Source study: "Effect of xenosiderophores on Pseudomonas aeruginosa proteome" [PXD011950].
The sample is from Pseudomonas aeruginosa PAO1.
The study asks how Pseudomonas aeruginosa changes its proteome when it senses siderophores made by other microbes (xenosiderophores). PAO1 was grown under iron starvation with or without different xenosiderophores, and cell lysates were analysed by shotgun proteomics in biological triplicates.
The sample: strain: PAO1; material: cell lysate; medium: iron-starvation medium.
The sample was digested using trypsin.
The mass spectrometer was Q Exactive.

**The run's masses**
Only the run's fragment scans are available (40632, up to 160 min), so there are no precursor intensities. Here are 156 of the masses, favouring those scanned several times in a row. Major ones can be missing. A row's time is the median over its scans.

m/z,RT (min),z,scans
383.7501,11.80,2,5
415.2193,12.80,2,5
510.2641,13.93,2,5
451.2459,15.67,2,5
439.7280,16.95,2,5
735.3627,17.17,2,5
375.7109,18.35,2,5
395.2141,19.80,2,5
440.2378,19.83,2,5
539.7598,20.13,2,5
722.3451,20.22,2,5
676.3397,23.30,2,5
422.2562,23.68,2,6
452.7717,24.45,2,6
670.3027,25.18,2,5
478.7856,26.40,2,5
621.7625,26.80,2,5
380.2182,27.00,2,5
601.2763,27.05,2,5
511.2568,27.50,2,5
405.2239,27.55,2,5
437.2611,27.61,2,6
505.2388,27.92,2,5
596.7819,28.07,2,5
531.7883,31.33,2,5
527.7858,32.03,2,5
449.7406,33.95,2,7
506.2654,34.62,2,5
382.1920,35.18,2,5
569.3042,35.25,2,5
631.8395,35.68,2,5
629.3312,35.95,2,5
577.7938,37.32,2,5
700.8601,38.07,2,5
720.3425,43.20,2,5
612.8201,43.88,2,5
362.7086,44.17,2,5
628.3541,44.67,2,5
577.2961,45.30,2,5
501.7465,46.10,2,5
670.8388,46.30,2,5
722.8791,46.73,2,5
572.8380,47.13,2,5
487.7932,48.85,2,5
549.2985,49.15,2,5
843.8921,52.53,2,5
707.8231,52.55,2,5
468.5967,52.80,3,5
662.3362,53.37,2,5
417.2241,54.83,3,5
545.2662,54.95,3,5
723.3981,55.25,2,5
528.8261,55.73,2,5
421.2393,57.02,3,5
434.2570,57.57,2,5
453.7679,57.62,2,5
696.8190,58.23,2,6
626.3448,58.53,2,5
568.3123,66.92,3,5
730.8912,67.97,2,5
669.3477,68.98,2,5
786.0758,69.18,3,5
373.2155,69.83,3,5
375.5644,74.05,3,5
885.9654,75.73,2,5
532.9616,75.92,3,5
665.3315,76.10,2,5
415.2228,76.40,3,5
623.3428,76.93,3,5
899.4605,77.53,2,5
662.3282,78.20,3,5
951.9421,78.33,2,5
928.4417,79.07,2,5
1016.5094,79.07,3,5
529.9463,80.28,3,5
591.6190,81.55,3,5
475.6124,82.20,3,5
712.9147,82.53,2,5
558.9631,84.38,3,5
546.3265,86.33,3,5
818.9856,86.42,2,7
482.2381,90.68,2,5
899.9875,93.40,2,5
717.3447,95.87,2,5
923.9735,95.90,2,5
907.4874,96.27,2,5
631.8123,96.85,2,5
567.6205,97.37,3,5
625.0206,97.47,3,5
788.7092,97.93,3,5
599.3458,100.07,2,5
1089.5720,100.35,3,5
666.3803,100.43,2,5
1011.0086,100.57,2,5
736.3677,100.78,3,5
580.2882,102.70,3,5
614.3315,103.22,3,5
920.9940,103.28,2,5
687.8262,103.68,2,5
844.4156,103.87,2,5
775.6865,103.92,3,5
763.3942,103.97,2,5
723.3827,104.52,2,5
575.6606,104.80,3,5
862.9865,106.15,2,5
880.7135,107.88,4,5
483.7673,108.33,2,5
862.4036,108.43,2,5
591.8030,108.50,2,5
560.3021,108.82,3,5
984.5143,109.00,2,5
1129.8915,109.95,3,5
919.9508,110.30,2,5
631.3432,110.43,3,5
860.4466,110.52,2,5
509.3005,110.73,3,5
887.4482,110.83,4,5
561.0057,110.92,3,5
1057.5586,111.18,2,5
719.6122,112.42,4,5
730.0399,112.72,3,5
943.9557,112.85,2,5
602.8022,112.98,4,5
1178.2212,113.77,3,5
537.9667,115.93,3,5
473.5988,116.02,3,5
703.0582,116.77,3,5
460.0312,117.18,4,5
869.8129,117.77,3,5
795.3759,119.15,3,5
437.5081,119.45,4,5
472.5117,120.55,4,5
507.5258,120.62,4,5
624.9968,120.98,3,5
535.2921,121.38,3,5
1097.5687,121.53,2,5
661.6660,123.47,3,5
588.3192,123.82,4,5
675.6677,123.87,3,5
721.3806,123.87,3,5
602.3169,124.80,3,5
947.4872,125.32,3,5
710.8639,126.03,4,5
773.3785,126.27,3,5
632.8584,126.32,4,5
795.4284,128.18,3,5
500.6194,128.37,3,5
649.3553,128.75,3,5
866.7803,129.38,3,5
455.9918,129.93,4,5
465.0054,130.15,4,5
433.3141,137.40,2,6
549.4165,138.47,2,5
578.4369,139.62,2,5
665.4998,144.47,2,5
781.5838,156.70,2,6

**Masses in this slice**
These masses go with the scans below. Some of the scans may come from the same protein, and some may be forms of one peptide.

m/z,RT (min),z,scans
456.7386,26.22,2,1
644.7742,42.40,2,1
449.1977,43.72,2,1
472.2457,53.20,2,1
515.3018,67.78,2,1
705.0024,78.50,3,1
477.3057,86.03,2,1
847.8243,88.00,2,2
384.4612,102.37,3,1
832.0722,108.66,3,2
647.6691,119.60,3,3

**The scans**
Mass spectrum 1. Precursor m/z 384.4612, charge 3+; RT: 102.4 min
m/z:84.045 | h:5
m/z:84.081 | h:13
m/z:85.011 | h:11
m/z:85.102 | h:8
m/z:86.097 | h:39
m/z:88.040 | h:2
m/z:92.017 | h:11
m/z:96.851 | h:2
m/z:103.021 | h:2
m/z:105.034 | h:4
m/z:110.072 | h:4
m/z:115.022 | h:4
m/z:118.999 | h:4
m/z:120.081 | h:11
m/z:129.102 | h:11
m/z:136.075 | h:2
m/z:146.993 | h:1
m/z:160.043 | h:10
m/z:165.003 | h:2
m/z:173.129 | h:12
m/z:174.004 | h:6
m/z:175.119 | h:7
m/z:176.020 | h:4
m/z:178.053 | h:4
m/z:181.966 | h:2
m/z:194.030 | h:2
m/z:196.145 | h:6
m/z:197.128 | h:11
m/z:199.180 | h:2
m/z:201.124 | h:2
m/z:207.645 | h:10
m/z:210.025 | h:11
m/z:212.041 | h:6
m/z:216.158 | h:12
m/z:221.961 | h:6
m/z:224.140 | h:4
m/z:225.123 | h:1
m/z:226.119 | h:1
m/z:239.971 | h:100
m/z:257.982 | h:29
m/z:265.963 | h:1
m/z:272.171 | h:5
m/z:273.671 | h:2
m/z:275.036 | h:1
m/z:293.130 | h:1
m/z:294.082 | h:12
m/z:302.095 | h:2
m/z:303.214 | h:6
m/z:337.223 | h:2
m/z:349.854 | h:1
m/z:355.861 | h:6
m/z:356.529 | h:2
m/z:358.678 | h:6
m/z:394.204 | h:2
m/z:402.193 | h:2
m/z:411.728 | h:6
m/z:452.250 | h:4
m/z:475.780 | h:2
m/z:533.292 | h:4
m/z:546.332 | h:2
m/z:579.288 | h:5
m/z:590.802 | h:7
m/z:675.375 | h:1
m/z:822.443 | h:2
Rank 1: no confident match

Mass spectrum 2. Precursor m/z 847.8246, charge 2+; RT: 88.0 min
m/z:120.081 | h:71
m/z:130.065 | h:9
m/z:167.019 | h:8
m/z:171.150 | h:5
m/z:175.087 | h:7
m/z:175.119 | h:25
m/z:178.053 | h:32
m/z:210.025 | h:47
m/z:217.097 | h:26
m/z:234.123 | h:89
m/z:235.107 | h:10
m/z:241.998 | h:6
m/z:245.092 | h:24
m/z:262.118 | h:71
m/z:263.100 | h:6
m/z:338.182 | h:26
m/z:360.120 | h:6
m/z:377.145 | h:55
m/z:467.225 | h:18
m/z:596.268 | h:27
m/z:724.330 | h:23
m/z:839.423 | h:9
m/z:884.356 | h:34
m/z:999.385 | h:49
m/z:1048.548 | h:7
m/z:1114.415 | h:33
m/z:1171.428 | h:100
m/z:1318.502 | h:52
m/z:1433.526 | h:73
Rank 1: NFDFGDDC[+57.0215]QEEYR - 99%
Protein: Transmembrane protein (PA2761, Q9I082)
Interpreted peaks: 1171.43: y9 | 234.12: a2 | 1433.53: y11 | 262.12: b2 | 120.08: immonium F | 377.15: b3 | 1318.50: y10 | 999.39: y7 | 884.36: y6 | 1114.42: y8 | 596.27: y4 | 338.18: y2 | 175.12: y1 | 245.09: b2-NH3 | 724.33: y5 | 467.23: y3 | 235.11: FD-CO internal | 263.10: FD internal | 360.12: b3-NH3

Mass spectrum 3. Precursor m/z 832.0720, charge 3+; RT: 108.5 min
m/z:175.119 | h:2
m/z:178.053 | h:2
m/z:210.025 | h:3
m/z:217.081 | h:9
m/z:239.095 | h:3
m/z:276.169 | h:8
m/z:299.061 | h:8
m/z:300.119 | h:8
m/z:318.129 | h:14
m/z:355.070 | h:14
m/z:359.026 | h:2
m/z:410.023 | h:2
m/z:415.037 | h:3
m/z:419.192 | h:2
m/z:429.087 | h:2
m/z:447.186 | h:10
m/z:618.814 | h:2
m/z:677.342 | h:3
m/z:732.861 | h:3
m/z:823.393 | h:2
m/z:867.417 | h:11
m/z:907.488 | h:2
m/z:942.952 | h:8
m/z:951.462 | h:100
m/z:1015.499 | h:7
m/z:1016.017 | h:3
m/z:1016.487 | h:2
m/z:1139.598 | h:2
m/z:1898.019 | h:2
Rank 1: SETFKPAPGDVELVQREEC[+57.0215]FR - 90%
Protein: ADP-ribose pyrophosphatase (aspP, Q9HUJ4)
Interpreted peaks: 951.46: y16^2+ | 318.13: b3 | 867.42: y14^2+ | 447.19: b4-H2O | 217.08: b2 | 300.12: b3-H2O | 942.95: y16-NH3^2+ | 276.17: FK internal | 1015.50: y17^2+ | 732.86: y11^2+ | 677.34: b13-H2O^2+ | 175.12: y1 | 618.81: y9^2+

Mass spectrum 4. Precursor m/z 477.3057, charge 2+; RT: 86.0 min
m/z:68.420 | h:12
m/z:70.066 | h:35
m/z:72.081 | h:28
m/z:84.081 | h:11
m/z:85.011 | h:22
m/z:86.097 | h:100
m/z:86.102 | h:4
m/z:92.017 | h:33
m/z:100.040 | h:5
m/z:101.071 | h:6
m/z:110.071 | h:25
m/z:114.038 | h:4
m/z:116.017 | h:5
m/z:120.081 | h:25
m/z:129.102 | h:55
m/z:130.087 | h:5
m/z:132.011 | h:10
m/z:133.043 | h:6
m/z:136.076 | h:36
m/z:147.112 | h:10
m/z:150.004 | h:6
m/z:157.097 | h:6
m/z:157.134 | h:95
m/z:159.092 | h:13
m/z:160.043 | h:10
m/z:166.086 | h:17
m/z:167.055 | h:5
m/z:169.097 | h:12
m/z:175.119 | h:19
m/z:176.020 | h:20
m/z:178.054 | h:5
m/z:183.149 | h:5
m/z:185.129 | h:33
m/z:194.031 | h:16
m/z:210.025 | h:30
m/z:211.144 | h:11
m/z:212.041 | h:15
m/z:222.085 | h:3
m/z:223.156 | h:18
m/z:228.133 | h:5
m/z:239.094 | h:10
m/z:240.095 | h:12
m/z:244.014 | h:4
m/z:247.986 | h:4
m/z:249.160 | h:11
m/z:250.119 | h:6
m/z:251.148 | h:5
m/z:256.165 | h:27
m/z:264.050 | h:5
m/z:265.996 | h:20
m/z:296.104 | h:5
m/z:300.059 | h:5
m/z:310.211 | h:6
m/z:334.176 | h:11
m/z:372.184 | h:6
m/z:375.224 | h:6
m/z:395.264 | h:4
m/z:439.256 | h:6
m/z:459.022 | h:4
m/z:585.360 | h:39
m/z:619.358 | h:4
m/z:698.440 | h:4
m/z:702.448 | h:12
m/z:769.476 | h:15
Rank 1: AIAIPIVEK - 99%
Protein: Type VI secretion system baseplate component TssK1 (tssK1, Q9I753)
Interpreted peaks: 86.10: immonium L/I | 157.13: a2 | 129.10: y1-H2O | 585.36: y5 | 70.07: immonium P | 185.13: b2 | 72.08: immonium V | 256.17: b3 | 769.48: y7 | 84.08: immonium K-NH3 | 147.11: y1 | 439.26: PIVE internal | 375.22: y3 | 310.21: PIV internal | 130.09: y1-NH3 | 698.44: y6 | 395.26: IAIP internal

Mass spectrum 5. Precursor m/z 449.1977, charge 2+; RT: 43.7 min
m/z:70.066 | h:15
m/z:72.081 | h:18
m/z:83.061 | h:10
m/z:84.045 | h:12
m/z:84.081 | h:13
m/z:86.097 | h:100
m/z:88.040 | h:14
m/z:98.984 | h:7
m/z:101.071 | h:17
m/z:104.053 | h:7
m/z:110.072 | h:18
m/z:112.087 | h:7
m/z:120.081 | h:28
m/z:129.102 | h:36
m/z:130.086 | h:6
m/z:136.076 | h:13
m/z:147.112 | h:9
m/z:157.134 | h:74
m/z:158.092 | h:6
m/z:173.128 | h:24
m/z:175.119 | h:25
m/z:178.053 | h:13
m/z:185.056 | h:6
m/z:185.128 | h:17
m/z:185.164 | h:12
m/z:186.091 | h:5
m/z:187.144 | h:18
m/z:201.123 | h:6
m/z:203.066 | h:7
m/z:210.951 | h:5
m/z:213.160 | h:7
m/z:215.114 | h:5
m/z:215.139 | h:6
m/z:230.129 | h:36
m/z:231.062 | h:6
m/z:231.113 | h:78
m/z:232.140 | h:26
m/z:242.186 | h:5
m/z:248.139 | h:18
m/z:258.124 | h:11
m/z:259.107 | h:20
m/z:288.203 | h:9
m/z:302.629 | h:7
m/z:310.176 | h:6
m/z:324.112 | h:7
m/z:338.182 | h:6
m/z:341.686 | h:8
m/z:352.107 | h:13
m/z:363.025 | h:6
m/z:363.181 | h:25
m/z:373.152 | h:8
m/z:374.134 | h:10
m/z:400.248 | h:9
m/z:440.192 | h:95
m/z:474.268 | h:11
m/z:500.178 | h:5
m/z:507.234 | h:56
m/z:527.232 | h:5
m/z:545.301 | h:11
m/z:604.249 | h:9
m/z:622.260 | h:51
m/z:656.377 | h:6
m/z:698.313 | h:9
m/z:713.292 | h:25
Rank 1: QFDGSMGR - 99%
Protein: ADP-ribose pyrophosphatase (aspP, Q9HUJ4)
Interpreted peaks: 440.19: precursor-H2O^2+ | 507.23: y5 | 622.26: y6 | 120.08: immonium F | 232.14: y2 | 363.18: y3 | 175.12: y1 | 259.11: b2-NH3 | 248.14: a2 | 101.07: a1 | 88.04: immonium D | 84.05: immonium Q-NH3 | 258.12: b2-H2O | 374.13: b3-NH3 | 604.25: y6-H2O | 373.15: b3-H2O | 104.05: immonium M | 112.09: immonium R-NH3 | 302.63: y6-H2O^2+ | 158.09: y1-NH3 | 215.11: y2-NH3

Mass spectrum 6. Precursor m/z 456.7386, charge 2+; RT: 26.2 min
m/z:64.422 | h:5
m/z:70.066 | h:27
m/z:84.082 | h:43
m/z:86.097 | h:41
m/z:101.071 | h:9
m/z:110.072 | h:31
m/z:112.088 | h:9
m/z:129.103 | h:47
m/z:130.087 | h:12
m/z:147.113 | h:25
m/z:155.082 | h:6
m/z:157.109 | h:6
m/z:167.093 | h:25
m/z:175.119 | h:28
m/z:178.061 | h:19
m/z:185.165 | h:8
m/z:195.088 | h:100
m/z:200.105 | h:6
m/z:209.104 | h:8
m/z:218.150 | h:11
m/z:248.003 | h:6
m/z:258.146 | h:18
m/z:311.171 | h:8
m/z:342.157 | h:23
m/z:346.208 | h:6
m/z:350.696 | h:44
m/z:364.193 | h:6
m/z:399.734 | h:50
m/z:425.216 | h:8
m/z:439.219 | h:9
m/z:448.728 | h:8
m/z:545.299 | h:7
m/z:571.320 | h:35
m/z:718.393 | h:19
Rank 1: GHFPQQAK - 99%
Protein: Type VI secretion system baseplate component TssK1 (tssK1, Q9I753)
Interpreted peaks: 195.09: b2 | 129.10: y1-H2O | 84.08: immonium K-NH3 | 571.32: y5 | 110.07: immonium H | 70.07: immonium P | 147.11: y1 | 167.09: a2 | 342.16: b3 | 718.39: y6 | 130.09: y1-NH3 | 218.15: y2 | 101.07: immonium Q | 425.22: PQQA internal | 346.21: y3 | 200.11: QA internal

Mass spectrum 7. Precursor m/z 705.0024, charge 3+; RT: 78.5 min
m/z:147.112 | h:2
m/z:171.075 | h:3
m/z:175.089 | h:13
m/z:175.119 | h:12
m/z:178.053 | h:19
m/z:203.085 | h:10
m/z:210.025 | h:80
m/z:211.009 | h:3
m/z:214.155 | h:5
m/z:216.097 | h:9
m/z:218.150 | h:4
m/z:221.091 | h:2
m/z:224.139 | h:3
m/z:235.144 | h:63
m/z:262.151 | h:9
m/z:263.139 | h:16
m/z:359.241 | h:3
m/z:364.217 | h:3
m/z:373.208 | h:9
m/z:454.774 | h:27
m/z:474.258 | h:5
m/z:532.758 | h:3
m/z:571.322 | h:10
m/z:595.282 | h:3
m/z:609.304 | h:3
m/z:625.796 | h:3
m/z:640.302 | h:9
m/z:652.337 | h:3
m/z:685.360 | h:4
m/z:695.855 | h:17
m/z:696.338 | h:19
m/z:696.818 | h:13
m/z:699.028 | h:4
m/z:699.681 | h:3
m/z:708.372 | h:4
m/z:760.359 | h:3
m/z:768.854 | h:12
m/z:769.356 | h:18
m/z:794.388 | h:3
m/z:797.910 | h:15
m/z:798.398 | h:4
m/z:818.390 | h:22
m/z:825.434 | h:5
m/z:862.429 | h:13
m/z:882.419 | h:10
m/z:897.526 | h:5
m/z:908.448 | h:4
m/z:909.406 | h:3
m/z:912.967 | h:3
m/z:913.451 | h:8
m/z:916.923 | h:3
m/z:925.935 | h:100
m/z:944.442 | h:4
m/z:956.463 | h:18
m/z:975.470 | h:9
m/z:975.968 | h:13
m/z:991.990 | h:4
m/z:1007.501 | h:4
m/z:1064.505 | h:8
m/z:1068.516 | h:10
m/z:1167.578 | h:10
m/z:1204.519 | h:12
Rank 1: YVSQVQEVRDDNAAFESR - 99%
Protein: Type VI secretion system baseplate component TssK1 (tssK1, Q9I753)
Interpreted peaks: 925.94: y16^2+ | 235.14: a2 | 818.39: y14^2+ | 769.36: y13^2+ 13C | 263.14: b2 | 975.97: y17^2+ 13C | 175.12: y1 | 768.85: y13^2+ | 882.42: y15^2+ | 262.15: y2 | 640.30: y11^2+ | 975.47: y17^2+ | 609.30: y5 | 916.92: y16-H2O^2+ | 909.41: y8

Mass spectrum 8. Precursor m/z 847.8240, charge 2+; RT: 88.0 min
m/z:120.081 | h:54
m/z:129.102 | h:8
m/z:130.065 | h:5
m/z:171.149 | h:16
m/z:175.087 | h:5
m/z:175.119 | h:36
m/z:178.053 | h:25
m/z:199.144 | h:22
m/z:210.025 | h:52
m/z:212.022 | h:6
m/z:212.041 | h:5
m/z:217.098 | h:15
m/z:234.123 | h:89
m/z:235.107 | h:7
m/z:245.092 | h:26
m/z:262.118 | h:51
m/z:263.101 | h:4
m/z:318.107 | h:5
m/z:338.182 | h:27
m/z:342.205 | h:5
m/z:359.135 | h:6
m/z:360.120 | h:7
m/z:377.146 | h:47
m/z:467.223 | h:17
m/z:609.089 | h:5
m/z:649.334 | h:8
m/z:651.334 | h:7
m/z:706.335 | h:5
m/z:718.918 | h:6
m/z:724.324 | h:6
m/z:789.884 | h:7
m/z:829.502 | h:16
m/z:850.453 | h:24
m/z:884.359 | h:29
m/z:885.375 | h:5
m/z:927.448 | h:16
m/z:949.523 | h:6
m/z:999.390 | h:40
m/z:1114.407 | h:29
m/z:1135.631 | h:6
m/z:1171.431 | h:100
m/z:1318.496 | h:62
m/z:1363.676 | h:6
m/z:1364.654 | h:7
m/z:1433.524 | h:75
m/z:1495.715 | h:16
Same precursor as scan 2 and at about the same time. Shared peaks include that scan's y3, y5, y6, y7, y8, y9, y10 and y11.
Rank 1: NFDFGDDC[+57.0215]QEEYR - 99%
Protein: Transmembrane protein (PA2761, Q9I082)
Interpreted peaks: 1171.43: y9 | 234.12: a2 | 1433.52: y11 | 1318.50: y10 | 120.08: immonium F | 262.12: b2 | 377.15: b3 | 999.39: y7 | 175.12: y1 | 884.36: y6 | 1114.41: y8 | 338.18: y2 | 245.09: b2-NH3 | 467.22: y3 | 360.12: b3-NH3 | 235.11: FD-CO internal | 359.14: b3-H2O | 724.32: y5 | 263.10: FD internal

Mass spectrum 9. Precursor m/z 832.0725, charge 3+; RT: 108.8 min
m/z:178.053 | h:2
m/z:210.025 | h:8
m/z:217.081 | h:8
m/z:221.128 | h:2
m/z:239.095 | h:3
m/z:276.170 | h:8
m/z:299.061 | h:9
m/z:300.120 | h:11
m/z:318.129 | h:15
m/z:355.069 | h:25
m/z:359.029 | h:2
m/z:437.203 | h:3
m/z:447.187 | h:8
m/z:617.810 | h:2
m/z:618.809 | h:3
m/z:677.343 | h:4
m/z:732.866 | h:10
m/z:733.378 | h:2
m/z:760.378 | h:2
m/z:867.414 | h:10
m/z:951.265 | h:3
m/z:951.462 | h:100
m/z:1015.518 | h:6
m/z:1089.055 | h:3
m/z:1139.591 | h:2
Same precursor as scan 3 and at about the same time. Shared peaks include that scan's b2, b3, y9^2+, y11^2+, y14^2+, y16^2+ and y17^2+.
Rank 1: SETFKPAPGDVELVQREEC[+57.0215]FR - 90%
Protein: ADP-ribose pyrophosphatase (aspP, Q9HUJ4)
Interpreted peaks: 951.46: y16^2+ | 318.13: b3 | 300.12: b3-H2O | 732.87: y11^2+ | 867.41: y14^2+ | 276.17: FK internal | 217.08: b2 | 447.19: b4-H2O | 1015.52: y17^2+ | 677.34: b13-H2O^2+ | 618.81: y9^2+ | 1089.06: y18^2+

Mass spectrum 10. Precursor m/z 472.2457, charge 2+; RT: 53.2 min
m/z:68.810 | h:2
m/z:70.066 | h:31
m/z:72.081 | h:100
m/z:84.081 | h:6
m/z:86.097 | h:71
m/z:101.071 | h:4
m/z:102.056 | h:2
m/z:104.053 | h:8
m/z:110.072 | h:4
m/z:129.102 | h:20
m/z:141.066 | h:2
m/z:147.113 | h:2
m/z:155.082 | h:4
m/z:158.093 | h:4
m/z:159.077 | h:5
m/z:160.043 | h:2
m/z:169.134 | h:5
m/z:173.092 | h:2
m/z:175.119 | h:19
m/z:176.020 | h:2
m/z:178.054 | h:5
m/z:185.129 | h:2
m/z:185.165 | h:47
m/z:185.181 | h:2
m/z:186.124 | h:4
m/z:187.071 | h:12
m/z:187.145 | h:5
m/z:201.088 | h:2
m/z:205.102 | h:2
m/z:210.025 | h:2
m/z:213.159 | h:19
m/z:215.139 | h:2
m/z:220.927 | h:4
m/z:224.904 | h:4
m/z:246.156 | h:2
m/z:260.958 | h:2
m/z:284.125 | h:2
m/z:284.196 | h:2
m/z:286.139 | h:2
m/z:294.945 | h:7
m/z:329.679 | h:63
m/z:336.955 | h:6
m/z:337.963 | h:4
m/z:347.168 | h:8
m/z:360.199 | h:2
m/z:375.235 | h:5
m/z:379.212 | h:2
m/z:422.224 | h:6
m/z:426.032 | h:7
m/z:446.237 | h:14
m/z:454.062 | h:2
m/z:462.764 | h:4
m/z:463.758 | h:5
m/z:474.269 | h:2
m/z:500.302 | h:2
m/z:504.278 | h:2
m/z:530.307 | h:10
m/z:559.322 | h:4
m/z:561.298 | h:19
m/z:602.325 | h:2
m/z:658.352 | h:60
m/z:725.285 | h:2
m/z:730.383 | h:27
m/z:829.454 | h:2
Rank 1: ADVPGESLR - 99%
Protein: Type VI secretion system baseplate component TssK1 (tssK1, Q9I753)
Interpreted peaks: 72.08: immonium V | 86.10: immonium L/I | 329.68: y6^2+ | 658.35: y6 | 70.07: immonium P | 175.12: y1 | 561.30: y5 | 187.07: b2 | 375.24: y3 | 159.08: a2 | 155.08: PG internal | 158.09: y1-NH3 | 379.21: y7^2+ | 504.28: y4 | 286.14: b3 | 284.13: PGE internal | 102.06: immonium E

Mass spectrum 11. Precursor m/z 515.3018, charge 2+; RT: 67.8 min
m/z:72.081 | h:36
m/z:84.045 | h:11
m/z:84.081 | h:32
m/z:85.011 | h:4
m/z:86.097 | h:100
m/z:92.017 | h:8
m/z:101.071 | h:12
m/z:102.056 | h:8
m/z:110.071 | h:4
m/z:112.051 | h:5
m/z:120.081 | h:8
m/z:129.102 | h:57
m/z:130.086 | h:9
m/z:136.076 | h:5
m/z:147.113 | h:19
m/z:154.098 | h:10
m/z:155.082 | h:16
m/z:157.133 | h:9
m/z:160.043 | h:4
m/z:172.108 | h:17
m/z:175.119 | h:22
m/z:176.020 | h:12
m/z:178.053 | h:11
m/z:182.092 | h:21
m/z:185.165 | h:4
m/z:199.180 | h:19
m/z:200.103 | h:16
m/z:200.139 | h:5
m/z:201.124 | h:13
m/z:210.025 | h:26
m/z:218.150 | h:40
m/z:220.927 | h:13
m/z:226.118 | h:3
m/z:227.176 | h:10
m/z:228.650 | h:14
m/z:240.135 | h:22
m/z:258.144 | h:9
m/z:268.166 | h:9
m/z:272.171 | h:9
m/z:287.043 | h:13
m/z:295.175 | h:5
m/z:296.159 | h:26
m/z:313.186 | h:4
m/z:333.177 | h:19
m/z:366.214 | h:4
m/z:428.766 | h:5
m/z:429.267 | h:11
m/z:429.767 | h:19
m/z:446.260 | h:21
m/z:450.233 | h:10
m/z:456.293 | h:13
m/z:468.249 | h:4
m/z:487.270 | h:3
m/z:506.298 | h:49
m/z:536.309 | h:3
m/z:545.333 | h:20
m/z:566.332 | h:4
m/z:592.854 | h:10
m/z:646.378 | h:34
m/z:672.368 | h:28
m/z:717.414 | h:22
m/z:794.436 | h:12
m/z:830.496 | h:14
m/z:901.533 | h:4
Rank 1: QALATVIDAK - 99%
Protein: Type VI secretion system baseplate component TssK1 (tssK1, Q9I753)
Interpreted peaks: 86.10: immonium L/I | 129.10: y1-H2O | 506.30: precursor-H2O^2+ | 218.15: y2 | 72.08: immonium V | 646.38: y6 | 84.08: immonium K-NH3 | 296.16: b3-NH3 | 717.41: y7 | 182.09: b2-H2O | 446.26: y4 | 545.33: y5 | 333.18: y3 | 147.11: y1 | 172.11: a2 | 200.10: b2 | 830.50: y8 | 201.12: y2-NH3 | 794.44: b8-H2O | 101.07: a1 | 84.05: immonium Q-NH3 | 130.09: y1-NH3 | 295.18: b3-H2O | 200.14: y2-H2O | 313.19: b3 | 566.33: b6-H2O | 366.21: b4-H2O | 901.53: y9 | 468.25: b5-NH3

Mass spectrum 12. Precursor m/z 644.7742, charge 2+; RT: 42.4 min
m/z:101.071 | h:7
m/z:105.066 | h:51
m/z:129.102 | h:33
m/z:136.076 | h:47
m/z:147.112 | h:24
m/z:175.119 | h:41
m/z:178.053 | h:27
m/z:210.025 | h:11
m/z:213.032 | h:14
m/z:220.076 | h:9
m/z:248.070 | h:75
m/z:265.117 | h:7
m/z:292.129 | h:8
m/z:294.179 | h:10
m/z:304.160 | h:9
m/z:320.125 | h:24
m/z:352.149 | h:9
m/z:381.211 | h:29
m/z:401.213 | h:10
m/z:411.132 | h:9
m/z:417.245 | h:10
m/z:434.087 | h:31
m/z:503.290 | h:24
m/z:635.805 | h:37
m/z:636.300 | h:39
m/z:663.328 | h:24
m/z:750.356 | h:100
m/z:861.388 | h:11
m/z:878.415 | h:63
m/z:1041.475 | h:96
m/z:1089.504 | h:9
Rank 1: SC[+57.0215]YQSC[+57.0215]GGTIR - 99%
Protein: Transmembrane protein (PA2761, Q9I082)
Interpreted peaks: 750.36: y7 | 1041.48: y9 | 248.07: b2 | 878.42: y8 | 136.08: immonium Y | 175.12: y1 | 663.33: y6 | 503.29: y5 | 861.39: y8-NH3 | 411.13: b3 | 220.08: a2 | 292.13: YQ internal | 101.07: immonium Q

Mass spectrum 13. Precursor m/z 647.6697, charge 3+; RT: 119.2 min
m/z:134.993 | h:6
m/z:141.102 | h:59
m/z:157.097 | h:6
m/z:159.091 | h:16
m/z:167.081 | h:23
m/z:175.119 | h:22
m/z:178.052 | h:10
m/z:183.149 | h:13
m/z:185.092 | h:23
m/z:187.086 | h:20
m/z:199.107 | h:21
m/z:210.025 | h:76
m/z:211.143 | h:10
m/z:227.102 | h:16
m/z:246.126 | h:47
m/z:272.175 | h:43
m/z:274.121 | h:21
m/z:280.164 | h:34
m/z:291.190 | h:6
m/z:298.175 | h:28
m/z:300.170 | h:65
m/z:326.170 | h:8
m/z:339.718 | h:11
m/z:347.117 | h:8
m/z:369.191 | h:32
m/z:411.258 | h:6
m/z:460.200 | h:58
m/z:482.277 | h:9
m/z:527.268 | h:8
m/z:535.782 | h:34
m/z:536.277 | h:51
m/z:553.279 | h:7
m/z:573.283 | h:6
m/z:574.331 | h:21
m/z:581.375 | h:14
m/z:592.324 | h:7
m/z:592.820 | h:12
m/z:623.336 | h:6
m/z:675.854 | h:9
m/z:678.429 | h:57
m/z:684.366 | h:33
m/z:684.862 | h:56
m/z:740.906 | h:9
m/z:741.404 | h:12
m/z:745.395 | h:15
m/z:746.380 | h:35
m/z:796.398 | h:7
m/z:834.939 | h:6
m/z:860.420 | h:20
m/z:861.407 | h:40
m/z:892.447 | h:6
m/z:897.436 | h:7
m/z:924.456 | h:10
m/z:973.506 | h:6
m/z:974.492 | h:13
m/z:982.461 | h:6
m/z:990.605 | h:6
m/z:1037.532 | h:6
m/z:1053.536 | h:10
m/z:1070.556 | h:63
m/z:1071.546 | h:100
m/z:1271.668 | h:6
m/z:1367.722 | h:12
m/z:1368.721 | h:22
Rank 1: no peptide assigned

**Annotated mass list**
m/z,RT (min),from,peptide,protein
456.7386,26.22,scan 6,GHFPQQAK,tssK1
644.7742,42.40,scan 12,SC[+57.0215]YQSC[+57.0215]GGTIR,Transmembrane protein (Q9I082)
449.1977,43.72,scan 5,QFDGSMGR,aspP
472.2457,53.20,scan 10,ADVPGESLR,tssK1
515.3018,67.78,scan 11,QALATVIDAK,tssK1
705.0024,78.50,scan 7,YVSQVQEVRDDNAAFESR,tssK1
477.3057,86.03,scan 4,AIAIPIVEK,tssK1
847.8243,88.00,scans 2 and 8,NFDFGDDC[+57.0215]QEEYR,Transmembrane protein (Q9I082)
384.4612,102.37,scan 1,unknown,-
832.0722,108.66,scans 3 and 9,SETFKPAPGDVELVQREEC[+57.0215]FR,aspP
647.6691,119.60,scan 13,unknown,-

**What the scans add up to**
- Scans 2, 8 and 12: 2 peptides of Transmembrane protein (PA2761, Q9I082). These scans cover residues 109-132 of its 138 residues.
- Scans 3, 5 and 9: 2 peptides of ADP-ribose pyrophosphatase (aspP, Q9HUJ4). These scans cover residues 2-22 and 36-43 of its 205 residues.
- Scans 4, 6, 7, 10 and 11: 5 peptides of Type VI secretion system baseplate component TssK1 (tssK1, Q9I753). These scans cover residues 124-141, 307-325 and 351-367 of its 444 residues.